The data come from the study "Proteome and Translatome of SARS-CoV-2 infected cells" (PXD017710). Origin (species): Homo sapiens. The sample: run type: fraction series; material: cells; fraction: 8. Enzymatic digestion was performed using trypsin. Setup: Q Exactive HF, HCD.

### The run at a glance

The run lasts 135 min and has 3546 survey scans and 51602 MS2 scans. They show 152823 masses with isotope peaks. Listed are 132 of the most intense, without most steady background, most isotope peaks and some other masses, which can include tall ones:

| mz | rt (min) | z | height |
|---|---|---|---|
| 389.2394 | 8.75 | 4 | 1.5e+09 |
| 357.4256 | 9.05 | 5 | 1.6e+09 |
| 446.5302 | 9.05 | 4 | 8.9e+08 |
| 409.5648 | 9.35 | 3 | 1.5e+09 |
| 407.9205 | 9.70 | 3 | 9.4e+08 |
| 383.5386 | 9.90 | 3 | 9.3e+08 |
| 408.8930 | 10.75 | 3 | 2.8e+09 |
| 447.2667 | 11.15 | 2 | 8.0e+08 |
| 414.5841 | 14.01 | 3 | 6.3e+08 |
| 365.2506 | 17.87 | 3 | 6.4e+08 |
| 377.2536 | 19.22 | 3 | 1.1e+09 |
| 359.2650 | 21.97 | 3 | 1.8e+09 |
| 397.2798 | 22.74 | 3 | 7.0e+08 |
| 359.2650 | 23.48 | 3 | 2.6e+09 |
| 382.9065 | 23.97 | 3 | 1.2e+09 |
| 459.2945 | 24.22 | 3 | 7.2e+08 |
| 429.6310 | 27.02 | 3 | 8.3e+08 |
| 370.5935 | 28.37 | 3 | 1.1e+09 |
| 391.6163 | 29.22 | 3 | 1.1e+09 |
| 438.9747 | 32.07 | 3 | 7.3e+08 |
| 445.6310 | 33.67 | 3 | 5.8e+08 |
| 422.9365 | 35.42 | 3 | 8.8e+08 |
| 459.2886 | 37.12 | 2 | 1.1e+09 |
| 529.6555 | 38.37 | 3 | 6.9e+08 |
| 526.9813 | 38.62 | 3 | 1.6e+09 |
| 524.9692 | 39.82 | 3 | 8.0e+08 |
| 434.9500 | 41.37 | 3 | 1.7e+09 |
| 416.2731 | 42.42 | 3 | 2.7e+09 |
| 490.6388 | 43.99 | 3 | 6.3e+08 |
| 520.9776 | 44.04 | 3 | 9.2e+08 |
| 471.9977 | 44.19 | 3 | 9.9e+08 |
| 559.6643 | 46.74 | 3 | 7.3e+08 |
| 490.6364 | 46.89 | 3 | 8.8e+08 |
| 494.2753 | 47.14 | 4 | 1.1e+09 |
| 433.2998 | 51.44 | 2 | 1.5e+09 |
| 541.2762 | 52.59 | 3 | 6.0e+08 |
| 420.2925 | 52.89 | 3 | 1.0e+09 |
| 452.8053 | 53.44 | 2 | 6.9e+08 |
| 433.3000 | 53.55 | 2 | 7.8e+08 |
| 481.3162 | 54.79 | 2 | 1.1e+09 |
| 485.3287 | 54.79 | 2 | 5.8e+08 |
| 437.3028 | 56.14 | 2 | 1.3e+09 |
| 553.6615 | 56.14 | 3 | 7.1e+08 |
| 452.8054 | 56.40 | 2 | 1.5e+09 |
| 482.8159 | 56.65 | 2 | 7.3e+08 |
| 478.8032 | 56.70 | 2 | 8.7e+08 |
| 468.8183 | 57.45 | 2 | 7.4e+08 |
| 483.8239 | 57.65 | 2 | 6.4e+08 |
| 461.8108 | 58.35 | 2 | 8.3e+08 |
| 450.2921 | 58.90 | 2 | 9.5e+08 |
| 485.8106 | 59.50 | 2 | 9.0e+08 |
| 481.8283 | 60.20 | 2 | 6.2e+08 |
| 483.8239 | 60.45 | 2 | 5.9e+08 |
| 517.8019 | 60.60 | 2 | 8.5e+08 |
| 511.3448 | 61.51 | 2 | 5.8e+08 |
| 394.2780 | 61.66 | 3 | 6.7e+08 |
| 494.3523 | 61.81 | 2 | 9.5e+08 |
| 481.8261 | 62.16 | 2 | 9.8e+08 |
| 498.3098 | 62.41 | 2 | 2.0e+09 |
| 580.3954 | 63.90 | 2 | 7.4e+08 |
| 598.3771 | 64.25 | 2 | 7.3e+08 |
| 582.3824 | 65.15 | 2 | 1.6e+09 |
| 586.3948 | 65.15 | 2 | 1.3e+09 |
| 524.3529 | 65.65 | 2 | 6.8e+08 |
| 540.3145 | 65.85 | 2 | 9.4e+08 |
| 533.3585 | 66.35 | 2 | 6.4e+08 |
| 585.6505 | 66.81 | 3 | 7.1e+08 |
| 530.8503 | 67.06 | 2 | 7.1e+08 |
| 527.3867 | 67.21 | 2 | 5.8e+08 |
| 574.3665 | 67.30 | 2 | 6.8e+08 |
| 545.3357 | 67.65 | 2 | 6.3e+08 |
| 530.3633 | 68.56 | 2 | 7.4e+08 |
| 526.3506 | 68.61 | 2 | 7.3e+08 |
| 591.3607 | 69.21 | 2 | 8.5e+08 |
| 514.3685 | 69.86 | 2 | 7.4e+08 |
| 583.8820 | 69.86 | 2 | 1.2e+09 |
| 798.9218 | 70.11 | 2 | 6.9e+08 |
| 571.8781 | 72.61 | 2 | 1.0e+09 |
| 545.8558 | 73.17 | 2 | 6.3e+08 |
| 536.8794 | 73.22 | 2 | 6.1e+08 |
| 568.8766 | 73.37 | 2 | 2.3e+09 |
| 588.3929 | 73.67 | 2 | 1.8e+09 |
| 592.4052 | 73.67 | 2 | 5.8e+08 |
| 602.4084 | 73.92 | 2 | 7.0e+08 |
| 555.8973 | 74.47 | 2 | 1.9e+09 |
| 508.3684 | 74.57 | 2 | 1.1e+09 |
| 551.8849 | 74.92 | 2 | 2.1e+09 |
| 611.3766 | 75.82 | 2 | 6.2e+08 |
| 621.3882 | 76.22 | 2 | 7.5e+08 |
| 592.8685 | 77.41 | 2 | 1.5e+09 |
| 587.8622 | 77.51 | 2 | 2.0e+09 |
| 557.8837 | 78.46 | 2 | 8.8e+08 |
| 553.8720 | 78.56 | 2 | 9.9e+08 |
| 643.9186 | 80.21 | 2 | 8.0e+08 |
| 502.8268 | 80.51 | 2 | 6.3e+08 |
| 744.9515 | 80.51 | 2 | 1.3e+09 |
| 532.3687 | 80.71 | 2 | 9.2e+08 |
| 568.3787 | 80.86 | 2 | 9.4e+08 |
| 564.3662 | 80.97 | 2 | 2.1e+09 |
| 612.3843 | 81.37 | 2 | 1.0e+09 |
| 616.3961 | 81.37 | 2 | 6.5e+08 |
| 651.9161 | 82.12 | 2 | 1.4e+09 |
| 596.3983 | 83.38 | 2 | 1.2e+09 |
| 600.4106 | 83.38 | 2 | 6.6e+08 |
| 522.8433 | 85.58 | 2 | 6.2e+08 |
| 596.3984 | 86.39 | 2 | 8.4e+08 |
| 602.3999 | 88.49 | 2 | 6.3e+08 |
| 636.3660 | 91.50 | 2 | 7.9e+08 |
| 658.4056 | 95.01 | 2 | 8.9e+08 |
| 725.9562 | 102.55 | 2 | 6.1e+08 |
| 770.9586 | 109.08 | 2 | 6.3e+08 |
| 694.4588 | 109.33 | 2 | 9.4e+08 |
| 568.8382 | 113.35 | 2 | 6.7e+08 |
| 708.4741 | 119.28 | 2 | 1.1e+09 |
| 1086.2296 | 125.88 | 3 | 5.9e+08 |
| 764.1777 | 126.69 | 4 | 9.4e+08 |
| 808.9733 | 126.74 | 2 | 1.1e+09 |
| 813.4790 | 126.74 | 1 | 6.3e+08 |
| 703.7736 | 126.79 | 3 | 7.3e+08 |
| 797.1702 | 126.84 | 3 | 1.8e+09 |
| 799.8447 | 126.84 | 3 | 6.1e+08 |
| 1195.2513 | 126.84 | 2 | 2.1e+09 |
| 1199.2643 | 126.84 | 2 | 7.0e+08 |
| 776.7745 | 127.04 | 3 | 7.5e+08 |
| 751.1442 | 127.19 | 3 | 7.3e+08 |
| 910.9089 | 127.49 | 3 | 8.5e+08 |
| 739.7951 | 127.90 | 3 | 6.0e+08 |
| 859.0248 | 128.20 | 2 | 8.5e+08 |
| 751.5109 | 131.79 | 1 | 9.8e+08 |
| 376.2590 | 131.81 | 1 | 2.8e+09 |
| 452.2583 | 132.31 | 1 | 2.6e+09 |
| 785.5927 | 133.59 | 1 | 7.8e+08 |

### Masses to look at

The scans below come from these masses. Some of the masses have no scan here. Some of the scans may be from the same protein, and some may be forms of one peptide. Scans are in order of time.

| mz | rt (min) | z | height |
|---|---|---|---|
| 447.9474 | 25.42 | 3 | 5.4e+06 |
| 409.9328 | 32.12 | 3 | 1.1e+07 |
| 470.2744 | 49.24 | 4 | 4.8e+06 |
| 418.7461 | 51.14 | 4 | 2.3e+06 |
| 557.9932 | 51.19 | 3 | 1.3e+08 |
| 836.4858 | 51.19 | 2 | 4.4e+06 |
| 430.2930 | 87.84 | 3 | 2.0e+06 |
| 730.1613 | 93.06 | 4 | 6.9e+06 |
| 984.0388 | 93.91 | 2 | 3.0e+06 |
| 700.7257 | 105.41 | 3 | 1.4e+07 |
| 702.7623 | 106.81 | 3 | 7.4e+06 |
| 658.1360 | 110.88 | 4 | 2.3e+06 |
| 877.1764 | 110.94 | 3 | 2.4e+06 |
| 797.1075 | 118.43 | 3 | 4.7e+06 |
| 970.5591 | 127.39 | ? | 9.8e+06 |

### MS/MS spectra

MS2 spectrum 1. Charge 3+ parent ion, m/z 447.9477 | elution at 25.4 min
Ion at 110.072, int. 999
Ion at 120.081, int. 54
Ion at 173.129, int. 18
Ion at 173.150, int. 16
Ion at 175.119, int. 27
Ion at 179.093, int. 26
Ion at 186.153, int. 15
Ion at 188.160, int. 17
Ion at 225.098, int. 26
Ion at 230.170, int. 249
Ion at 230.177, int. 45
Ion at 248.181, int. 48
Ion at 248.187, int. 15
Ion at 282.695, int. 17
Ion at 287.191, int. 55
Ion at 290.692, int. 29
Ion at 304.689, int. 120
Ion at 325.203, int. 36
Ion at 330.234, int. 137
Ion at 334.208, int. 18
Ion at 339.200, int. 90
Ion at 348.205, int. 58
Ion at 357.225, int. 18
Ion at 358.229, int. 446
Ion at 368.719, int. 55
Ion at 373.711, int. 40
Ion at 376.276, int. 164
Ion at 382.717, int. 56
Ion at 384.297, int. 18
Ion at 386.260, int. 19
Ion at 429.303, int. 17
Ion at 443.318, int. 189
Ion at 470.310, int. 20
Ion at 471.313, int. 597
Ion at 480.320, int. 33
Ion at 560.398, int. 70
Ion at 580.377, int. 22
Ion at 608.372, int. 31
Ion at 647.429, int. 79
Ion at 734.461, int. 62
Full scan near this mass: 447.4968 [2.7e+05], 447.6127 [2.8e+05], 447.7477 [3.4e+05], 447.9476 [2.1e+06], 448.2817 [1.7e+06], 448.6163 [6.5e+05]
Fragment matches: [(376.276, "y(1)+ +K(tmt)"), (560.398, "y(3)+ +IA"), (647.429, "y(4)+ +S"), (734.461, "y(5)+ +S"), (287.191, "b(1)+ +(tmt)-G"), (358.229, "b(2)+ +A"), (471.313, "b(3)+ +I"), (608.372, "b(4)+ +H"), (304.689, "b(4)++"), (348.205, "b(5)++ +S"), (429.303, "y(2)-H2O+"), (339.200, "b(5)-H2O++"), (382.717, "b(6)-H2O++"), (330.234, "a(2)+"), (443.318, "a(3)+"), (580.377, "a(4)+"), (225.098, "int(HS)"), (110.072, "imm. H"), (230.170, "tag ion")]
Peptide matches: {"(tmt)-GAIHSSIAK(tmt)": "confident, 99%"}
From: ATP synthase F(1) complex subunit gamma, mitochondrial (ATP5F1C, P36542)

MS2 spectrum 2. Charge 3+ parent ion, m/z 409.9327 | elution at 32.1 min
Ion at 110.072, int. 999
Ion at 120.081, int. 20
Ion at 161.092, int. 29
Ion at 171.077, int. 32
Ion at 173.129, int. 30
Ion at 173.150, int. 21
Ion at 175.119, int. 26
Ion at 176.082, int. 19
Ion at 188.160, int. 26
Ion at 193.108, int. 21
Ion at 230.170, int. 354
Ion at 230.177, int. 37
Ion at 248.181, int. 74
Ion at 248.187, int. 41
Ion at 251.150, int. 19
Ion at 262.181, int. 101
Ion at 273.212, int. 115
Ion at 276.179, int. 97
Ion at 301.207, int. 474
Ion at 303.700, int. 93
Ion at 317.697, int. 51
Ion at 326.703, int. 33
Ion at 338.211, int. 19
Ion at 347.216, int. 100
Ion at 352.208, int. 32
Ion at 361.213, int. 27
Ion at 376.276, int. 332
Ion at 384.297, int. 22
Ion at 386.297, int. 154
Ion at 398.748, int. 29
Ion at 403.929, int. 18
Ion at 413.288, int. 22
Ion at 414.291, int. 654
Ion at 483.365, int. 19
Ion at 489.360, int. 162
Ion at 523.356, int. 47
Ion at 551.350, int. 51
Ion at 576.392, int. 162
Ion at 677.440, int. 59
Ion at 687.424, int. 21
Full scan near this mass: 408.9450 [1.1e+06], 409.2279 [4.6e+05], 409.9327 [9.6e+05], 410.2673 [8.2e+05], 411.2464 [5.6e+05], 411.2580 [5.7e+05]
Fragment matches: [(376.276, "y(1)+ +K(tmt)"), (489.360, "y(2)+ +L"), (576.392, "y(3)+ +S"), (677.440, "y(4)+ +T"), (301.207, "b(1)+ +(tmt)-A"), (414.291, "b(2)+ +L"), (551.350, "b(3)+ +H"), (276.179, "b(3)++"), (326.703, "b(4)++ +T"), (398.748, "y(5)-H2O++"), (317.697, "b(4)-H2O++"), (361.213, "b(5)-H2O++"), (273.212, "a(1)+"), (386.297, "a(2)+"), (523.356, "a(3)+"), (403.929, "parent-H2O+++"), (251.150, "int(LH)"), (110.072, "imm. H"), (230.170, "tag ion")]
Peptide matches: {"(tmt)-ALHTSLK(tmt)": "confident, 99%"}
From: Unconventional myosin-Vb (MYO5B, Q9ULV0)

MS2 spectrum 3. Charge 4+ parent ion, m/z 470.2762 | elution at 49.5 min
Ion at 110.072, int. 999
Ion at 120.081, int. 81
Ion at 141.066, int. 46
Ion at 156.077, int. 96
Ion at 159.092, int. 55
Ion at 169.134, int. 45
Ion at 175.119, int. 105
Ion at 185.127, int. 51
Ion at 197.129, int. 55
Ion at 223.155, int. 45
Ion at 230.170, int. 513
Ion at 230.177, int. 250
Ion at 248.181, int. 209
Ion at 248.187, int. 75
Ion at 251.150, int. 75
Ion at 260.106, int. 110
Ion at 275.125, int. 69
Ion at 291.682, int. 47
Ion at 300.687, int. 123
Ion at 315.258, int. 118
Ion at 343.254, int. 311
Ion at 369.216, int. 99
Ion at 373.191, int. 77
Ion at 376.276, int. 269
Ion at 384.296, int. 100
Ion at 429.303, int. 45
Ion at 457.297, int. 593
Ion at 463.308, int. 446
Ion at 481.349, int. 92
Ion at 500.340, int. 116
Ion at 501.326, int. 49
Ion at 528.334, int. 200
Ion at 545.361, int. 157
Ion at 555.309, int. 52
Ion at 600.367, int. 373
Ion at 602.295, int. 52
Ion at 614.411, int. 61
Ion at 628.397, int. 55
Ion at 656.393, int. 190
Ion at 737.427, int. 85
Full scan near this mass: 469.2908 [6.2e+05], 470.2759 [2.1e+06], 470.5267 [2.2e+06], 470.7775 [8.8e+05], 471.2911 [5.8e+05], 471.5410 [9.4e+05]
Fragment matches: [(376.276, "y(1)+ +K(tmt)"), (463.308, "y(2)+ +S"), (600.367, "y(3)+ +H"), (300.687, "y(3)++"), (737.427, "y(4)+ +H"), (369.216, "y(4)++"), (555.309, "y(7)++ +MQL"), (343.254, "b(1)+ +(tmt)-I"), (457.297, "b(2)+ +N"), (528.334, "b(3)+ +A"), (656.393, "b(4)+ +Q"), (223.155, "y(2)-H2O++"), (291.682, "y(3)-H2O++"), (315.258, "a(1)+"), (429.303, "a(2)+"), (500.340, "a(3)+"), (628.397, "a(4)+"), (251.150, "int(LH)"), (260.106, "int(MQ)"), (275.125, "int(HH)"), (373.191, "int(QIM)"), (110.072, "imm. H"), (230.170, "tag ion")]
Peptide matches: {"(tmt)-INAQIMQLHHSK(tmt)": "confident, 99%"}
From: Superoxide dismutase [Mn], mitochondrial (SOD2, P04179)

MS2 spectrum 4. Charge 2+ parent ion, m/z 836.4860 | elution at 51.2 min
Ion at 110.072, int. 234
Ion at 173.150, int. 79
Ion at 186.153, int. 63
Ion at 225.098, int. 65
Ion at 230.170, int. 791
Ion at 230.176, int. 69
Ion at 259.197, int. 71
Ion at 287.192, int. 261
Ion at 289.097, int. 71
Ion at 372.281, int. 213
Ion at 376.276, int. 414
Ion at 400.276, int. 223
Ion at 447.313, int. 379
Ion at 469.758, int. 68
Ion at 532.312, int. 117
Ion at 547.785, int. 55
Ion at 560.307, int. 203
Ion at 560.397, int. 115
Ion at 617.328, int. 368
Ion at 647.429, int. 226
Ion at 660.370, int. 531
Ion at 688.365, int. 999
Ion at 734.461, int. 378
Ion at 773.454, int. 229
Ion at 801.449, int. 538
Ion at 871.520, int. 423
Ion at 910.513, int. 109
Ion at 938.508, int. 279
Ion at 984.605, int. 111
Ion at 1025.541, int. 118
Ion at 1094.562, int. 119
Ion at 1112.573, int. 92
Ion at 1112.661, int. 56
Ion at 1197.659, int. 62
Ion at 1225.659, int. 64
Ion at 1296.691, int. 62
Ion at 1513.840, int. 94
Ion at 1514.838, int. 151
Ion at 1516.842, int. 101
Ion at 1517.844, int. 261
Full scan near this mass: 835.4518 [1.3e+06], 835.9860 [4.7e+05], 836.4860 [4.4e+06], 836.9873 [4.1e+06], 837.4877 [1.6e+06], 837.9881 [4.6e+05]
Relative to scan 1, this peptide measures about 330.14 Da heavier. Shared peaks include scan 1's b(1)+, y(1)+, y(3)+, y(4)+ and y(5)+. Moved by the same mass, divided by the ion's charge: scan 1's b(2)+ to 688.365 (b(5)+ here), b(3)+ to 801.449 (b(6)+ here), b(4)+ to 938.508 (b(7)+ here), b(4)++ to 469.758 (b(7)++ here).
Fragment matches: [(376.276, "y(1)+ +K(tmt)"), (447.313, "y(2)+ +A"), (560.397, "y(3)+ +I"), (647.429, "y(4)+ +S"), (734.461, "y(5)+ +S"), (871.520, "y(6)+ +H"), (984.605, "y(7)+ +I"), (1112.661, "y(9)+ +GA"), (287.192, "b(1)+ +(tmt)-G"), (400.276, "b(2)+ +L"), (560.307, "b(3)+ +C(cam)"), (617.328, "b(4)+ +G"), (688.365, "b(5)+ +A"), (801.449, "b(6)+ +I"), (938.508, "b(7)+ +H"), (469.758, "b(7)++"), (1025.541, "b(8)+ +S"), (1112.573, "b(9)+ +S"), (1225.659, "b(10)+ +I"), (1296.691, "b(11)+ +A"), (1094.562, "b(9)-H2O+"), (547.785, "b(9)-H2O++"), (259.197, "a(1)+"), (372.281, "a(2)+"), (532.312, "a(3)+"), (660.370, "a(5)+"), (773.454, "a(6)+"), (910.513, "a(7)+"), (1197.659, "a(10)+"), (225.098, "int(HS)"), (289.097, "int(C(cam)GA)"), (110.072, "imm. H"), (230.170, "tag ion")]
Peptide matches: {"(tmt)-GLC(cam)GAIHSSIAK(tmt)": "confident, 99%"}
From: ATP synthase F(1) complex subunit gamma, mitochondrial (ATP5F1C, P36542)

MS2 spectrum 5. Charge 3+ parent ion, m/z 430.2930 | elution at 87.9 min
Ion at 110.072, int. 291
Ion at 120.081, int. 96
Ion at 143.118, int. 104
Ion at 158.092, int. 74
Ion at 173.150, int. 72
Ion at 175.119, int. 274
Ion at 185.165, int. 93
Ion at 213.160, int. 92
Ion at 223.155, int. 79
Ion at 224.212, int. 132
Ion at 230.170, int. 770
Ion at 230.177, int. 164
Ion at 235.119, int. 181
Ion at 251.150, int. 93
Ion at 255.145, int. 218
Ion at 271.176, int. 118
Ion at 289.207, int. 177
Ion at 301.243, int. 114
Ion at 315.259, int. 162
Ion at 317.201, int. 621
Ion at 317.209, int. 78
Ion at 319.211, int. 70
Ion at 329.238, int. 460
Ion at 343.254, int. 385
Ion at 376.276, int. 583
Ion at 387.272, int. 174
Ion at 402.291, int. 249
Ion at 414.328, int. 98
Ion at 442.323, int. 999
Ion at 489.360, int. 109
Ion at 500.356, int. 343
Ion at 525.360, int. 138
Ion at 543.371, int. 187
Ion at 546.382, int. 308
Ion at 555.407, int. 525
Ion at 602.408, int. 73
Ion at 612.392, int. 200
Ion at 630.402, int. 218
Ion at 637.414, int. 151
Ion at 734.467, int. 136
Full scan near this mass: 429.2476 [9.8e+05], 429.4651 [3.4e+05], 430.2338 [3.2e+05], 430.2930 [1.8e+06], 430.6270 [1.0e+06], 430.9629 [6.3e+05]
Fragment matches: [(175.119, "y(1)+ +R"), (387.272, "y(3)+ +VI"), (500.356, "y(4)+ +L"), (637.414, "y(5)+ +H"), (319.211, "y(5)++"), (734.467, "y(6)+ +P"), (329.238, "b(1)+ +(tmt)-V"), (442.323, "b(2)+ +L"), (555.407, "b(3)+ +I"), (158.092, "y(1)-NH3+"), (271.176, "y(2)-NH3+"), (301.243, "a(1)+"), (414.328, "a(2)+"), (185.165, "int(LV-CO)"), (213.160, "int(LV)"), (223.155, "int(HL-CO)"), (235.119, "int(PH)"), (251.150, "int(HL)"), (110.072, "imm. H"), (230.170, "tag ion")]
Peptide matches: {"(tmt)-VLIPHLVIR": "probable, 95%"}
From: Serine-protein kinase ATM (ATM, Q13315)

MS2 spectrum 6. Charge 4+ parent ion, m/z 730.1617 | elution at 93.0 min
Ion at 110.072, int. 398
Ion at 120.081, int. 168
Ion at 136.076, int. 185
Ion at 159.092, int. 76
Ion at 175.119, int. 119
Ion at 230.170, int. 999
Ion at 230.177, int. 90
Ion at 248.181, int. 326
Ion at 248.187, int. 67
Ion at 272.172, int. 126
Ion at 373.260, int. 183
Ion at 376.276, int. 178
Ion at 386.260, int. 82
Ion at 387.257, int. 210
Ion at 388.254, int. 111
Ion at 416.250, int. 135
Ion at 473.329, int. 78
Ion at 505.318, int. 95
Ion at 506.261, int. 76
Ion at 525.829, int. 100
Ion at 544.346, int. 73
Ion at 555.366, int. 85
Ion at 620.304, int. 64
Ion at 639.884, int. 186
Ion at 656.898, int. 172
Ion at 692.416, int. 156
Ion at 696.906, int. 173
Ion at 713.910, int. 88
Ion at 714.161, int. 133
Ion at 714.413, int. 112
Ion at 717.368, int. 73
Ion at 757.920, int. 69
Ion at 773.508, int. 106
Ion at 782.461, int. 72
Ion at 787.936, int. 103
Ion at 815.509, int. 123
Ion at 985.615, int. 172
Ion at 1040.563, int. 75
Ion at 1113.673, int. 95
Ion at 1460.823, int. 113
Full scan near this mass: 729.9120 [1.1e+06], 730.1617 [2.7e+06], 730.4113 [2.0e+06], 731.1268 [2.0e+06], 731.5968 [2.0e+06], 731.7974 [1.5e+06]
Fragment matches: nothing assigned
Peptide matches: not identified

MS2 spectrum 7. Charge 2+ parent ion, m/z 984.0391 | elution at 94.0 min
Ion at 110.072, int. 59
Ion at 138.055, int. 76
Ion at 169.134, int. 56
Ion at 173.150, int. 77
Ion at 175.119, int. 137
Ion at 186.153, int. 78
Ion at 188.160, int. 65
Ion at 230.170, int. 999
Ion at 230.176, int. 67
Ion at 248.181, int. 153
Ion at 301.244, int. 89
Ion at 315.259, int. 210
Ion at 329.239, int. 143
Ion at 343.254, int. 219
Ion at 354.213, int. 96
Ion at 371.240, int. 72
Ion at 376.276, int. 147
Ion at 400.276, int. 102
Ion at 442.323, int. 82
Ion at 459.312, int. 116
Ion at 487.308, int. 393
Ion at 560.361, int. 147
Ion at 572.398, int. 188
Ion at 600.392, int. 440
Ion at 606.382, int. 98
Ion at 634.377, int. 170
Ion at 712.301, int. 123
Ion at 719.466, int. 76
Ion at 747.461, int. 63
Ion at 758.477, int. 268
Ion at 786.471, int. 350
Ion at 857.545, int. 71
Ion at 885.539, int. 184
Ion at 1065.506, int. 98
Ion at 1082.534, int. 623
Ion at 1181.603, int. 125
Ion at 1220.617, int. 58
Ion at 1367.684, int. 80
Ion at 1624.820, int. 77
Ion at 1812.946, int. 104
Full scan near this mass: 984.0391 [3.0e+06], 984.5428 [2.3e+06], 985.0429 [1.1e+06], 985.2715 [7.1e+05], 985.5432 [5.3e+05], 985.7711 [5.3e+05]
Fragment matches: [(175.119, "y(1)+ +R"), (371.240, "y(3)+ +PV"), (1082.534, "y(12)+"), (1181.603, "y(13)+ +V"), (1367.684, "y(14)+ +W"), (1624.820, "y(17)+ +GSL"), (343.254, "b(1)+ +(tmt)-L"), (400.276, "b(2)+ +G"), (487.308, "b(3)+ +S"), (600.392, "b(4)+ +L"), (786.471, "b(5)+ +W"), (885.539, "b(6)+ +V"), (354.213, "y(3)-NH3+"), (1065.506, "y(12)-NH3+"), (315.259, "a(1)+"), (459.312, "a(3)+"), (572.398, "a(4)+"), (758.477, "a(5)+"), (857.545, "a(6)+"), (230.170, "tag ion")]
Peptide matches: {"(tmt)-LGSLWVPGGQGGSGNPVR": "probable, 90%"}
From: Antigen peptide transporter 1 (TAP1, Q03518)

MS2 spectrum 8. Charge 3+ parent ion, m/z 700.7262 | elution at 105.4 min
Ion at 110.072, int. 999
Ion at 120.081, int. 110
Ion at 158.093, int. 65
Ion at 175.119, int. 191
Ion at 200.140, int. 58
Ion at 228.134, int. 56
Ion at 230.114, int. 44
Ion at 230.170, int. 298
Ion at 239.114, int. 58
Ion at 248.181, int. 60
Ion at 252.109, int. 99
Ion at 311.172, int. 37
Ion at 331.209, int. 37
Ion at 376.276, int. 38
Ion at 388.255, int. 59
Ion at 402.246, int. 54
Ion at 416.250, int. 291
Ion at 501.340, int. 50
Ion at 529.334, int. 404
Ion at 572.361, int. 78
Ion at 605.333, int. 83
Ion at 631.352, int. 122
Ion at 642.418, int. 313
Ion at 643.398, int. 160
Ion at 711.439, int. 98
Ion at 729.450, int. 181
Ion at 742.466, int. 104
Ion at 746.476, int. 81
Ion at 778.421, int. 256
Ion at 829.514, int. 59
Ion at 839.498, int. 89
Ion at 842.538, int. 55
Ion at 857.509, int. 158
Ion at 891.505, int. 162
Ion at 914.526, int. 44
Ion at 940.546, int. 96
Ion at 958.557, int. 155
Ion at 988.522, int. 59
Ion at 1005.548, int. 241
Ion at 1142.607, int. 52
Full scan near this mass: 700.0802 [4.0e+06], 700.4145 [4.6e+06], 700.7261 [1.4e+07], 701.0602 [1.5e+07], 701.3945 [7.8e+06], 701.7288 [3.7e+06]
Fragment matches: [(175.119, "y(1)+ +R"), (331.209, "y(3)+ +GV"), (402.246, "y(4)+ +A"), (631.352, "y(6)+ +TQ"), (778.421, "y(7)+ +F"), (891.505, "y(8)+ +I"), (1005.548, "y(9)+ +N"), (1142.607, "y(10)+ +H"), (416.250, "b(1)+ +(tmt)-W"), (529.334, "b(2)+ +I"), (642.418, "b(3)+ +L"), (729.450, "b(4)+ +S"), (857.509, "b(5)+ +Q"), (958.557, "b(6)+ +T"), (605.333, "b(8)++ +HN"), (158.093, "y(1)-NH3+"), (988.522, "y(9)-NH3+"), (711.439, "b(4)-H2O+"), (839.498, "b(5)-H2O+"), (940.546, "b(6)-H2O+"), (388.255, "a(1)+"), (501.340, "a(2)+"), (829.514, "a(5)+"), (200.140, "int(NI-CO)"), (228.134, "int(NI)"), (230.114, "int(QT)"), (239.114, "int(TH)"), (252.109, "int(HN)"), (110.072, "imm. H"), (120.081, "imm. F"), (230.170, "tag ion")]
Peptide matches: {"(tmt)-WILSQTHNIFTQAGVR": "confident, 99%"}
From: Zinc transporter 7 (SLC30A7, Q8NEW0)

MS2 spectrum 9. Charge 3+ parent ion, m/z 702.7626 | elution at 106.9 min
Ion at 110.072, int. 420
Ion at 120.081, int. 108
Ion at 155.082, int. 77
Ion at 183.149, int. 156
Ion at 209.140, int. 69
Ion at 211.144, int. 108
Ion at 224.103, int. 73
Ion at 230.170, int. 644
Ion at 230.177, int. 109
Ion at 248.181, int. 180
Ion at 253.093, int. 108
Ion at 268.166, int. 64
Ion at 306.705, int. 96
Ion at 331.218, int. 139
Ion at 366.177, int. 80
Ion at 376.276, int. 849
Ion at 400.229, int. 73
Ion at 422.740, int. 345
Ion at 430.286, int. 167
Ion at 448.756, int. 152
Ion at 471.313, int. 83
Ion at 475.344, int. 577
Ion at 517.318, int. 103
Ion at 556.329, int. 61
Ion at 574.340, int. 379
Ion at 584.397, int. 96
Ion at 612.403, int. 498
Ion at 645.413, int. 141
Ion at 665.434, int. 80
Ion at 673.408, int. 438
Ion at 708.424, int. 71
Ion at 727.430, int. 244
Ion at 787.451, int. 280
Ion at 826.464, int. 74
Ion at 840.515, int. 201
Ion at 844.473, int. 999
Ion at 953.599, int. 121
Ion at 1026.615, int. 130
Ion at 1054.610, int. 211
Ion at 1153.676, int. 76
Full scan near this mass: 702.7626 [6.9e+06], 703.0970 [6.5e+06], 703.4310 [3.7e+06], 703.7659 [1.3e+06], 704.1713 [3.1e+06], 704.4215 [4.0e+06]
Fragment matches: [(376.276, "y(1)+ +K(tmt)"), (475.344, "y(2)+ +V"), (612.403, "y(3)+ +H"), (306.705, "y(3)++"), (727.430, "y(4)+ +D"), (840.515, "y(5)+ +L"), (953.599, "y(6)+ +I"), (331.218, "b(1)+ +(tmt)-T"), (430.286, "b(2)+ +V"), (517.318, "b(3)+ +S"), (574.340, "b(4)+ +G"), (673.408, "b(5)+ +V"), (787.451, "b(6)+ +N"), (844.473, "b(7)+ +G"), (1054.610, "b(9)+ +PL"), (1153.676, "b(10)+ +V"), (556.329, "b(4)-H2O+"), (826.464, "b(7)-H2O+"), (645.413, "a(5)+"), (1026.615, "a(9)+"), (155.082, "int(GP)"), (183.149, "int(PL-CO)"), (211.144, "int(PL)"), (253.093, "int(DH)"), (268.166, "int(GPL)"), (366.177, "int(LDH)"), (110.072, "imm. H"), (230.170, "tag ion")]
Peptide matches: {"(tmt)-TVSGVNGPLVILDHVK(tmt)": "confident, 99%"}
From: V-type proton ATPase subunit B, brain isoform (ATP6V1B2, P21281)

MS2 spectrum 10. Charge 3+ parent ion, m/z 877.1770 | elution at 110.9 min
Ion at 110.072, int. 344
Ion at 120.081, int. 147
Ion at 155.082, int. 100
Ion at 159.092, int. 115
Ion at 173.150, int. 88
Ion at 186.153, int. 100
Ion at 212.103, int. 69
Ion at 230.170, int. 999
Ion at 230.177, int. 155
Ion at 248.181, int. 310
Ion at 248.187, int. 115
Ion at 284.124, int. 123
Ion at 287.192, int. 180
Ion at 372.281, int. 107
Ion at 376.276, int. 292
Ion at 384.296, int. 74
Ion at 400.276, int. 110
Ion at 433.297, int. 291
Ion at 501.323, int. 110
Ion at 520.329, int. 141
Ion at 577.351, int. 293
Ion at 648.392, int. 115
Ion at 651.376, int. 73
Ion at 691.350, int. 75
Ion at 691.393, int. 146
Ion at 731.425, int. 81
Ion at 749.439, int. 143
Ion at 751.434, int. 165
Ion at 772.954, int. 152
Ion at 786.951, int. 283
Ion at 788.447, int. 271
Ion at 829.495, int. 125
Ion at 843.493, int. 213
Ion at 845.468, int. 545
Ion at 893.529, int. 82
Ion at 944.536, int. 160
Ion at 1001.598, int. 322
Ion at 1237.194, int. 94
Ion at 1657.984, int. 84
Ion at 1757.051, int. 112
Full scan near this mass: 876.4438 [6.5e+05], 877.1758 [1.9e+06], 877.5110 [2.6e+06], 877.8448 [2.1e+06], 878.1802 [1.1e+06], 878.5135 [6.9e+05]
Fragment matches: [(376.276, "y(1)+ +K(tmt)"), (433.297, "y(2)+ +G"), (520.329, "y(3)+ +S"), (577.351, "y(4)+ +G"), (691.393, "y(5)+ +N"), (788.447, "y(6)+ +P"), (845.468, "y(7)+ +G"), (944.536, "y(8)+ +V"), (287.192, "b(1)+ +(tmt)-G"), (400.276, "b(2)+ +L"), (501.323, "b(3)+ +T"), (648.392, "b(4)+ +F"), (749.439, "b(5)+ +T"), (651.376, "b(10)++"), (751.434, "b(12)++ +VT"), (786.951, "b(13)++ +A"), (843.493, "b(14)++ +L"), (731.425, "b(5)-H2O+"), (1001.598, "b(7)-NH3+"), (372.281, "a(2)+"), (155.082, "int(PG)"), (212.103, "int(PN)"), (284.124, "int(PGE)"), (120.081, "imm. F"), (230.170, "tag ion")]
Peptide matches: {"(tmt)-GLTFTLRPGEVTALVGPNGSGK(tmt)": "confident, 99%"}
From: Antigen peptide transporter 1 (TAP1, Q03518) (or a close relative)

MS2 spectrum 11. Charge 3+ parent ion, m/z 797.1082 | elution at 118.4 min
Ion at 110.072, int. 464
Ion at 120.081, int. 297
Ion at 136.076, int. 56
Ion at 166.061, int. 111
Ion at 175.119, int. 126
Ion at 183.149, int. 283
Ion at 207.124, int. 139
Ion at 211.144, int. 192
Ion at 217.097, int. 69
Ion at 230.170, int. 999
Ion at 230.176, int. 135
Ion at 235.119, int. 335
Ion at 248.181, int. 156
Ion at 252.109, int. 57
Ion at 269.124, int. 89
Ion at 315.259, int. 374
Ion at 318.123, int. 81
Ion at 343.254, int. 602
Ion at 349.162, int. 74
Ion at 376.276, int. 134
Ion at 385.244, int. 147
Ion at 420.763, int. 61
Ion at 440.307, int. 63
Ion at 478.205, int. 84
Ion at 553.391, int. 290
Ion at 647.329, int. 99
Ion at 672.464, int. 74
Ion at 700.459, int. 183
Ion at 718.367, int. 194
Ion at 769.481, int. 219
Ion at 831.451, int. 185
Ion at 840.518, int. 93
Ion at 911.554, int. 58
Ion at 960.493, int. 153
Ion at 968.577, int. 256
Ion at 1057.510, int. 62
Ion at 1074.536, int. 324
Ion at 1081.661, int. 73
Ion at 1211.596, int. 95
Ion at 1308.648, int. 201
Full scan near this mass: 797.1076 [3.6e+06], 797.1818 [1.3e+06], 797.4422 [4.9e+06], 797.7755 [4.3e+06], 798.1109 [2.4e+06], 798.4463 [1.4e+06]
Fragment matches: [(175.119, "y(1)+ +R"), (647.329, "y(5)+"), (718.367, "y(6)+ +A"), (831.451, "y(7)+ +I"), (960.493, "y(8)+ +E"), (1074.536, "y(9)+ +N"), (1211.596, "y(10)+ +H"), (1308.648, "y(11)+ +P"), (343.254, "b(1)+ +(tmt)-I"), (440.307, "b(2)+ +P"), (553.391, "b(3)+ +I"), (700.459, "b(4)+ +F"), (769.481, "b(5)+ +S(-h2o)"), (840.518, "b(6)+ +A"), (911.554, "b(7)+ +A"), (968.577, "b(8)+ +G"), (1081.661, "b(9)+ +L"), (318.123, "y(2)-NH3+"), (1057.510, "y(9)-NH3+"), (315.259, "a(1)+"), (672.464, "a(4)+"), (183.149, "int(PI-CO)"), (207.124, "int(PH-CO)"), (211.144, "int(PI)"), (217.097, "int(FS(-h2o))"), (235.119, "int(PH)"), (252.109, "int(HN)"), (269.124, "int(S(-h2o)AAG)"), (349.162, "int(PHN)"), (478.205, "int(PHNE)"), (110.072, "imm. H"), (120.081, "imm. F"), (230.170, "tag ion")]
Peptide matches: {"(tmt)-IPIFS(-h2o)AAGLPHNEIAAQIC(cam)R": "probable, 90%"}
From: V-type proton ATPase subunit B, brain isoform (ATP6V1B2, P21281) (or a close relative)

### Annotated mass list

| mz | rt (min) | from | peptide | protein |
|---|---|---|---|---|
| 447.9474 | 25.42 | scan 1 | (tmt)-GAIHSSIAK(tmt) | ATP5F1C |
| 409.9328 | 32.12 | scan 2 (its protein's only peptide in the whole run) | (tmt)-ALHTSLK(tmt) | MYO5B (rests on one peptide) |
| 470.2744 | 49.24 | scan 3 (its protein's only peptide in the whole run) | (tmt)-INAQIMQLHHSK(tmt) | SOD2 (rests on one peptide) |
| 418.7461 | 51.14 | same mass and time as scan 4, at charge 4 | (tmt)-GLC(cam)GAIHSSIAK(tmt) | ATP5F1C |
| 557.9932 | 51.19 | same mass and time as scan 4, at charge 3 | (tmt)-GLC(cam)GAIHSSIAK(tmt) | ATP5F1C |
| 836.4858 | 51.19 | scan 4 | (tmt)-GLC(cam)GAIHSSIAK(tmt) | ATP5F1C |
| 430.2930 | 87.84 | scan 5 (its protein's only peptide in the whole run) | (tmt)-VLIPHLVIR | ATM (rests on one peptide) |
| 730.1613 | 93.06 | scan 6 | unknown | - |
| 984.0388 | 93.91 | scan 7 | (tmt)-LGSLWVPGGQGGSGNPVR | TAP1 |
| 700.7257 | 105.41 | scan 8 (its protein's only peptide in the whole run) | (tmt)-WILSQTHNIFTQAGVR | SLC30A7 (rests on one peptide) |
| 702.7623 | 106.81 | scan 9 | (tmt)-TVSGVNGPLVILDHVK(tmt) | ATP6V1B2 |
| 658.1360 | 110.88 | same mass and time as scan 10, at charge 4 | (tmt)-GLTFTLRPGEVTALVGPNGSGK(tmt) | TAP1 (or a close relative) |
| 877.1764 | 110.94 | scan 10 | (tmt)-GLTFTLRPGEVTALVGPNGSGK(tmt) | TAP1 (or a close relative) |
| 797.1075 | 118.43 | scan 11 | (tmt)-IPIFS(-h2o)AAGLPHNEIAAQIC(cam)R | ATP6V1B2 (or a close relative) |
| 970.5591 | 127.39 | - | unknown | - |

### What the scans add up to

- Scans 1 and 4: 2 peptides of ATP synthase F(1) complex subunit gamma, mitochondrial (ATP5F1C, P36542). These scans cover residues 101-112 of its 298 residues.
- Scans 7 and 10: 2 peptides of Antigen peptide transporter 1 (TAP1, Q03518). These scans cover residues 157-174 and 523-544 of its 748 residues. 1 of the peptides could also come from a close relative.
- Scans 9 and 11: 2 peptides of V-type proton ATPase subunit B, brain isoform (ATP6V1B2, P21281). These scans cover residues 49-64 and 189-208 of its 511 residues. 1 of the peptides could also come from a close relative.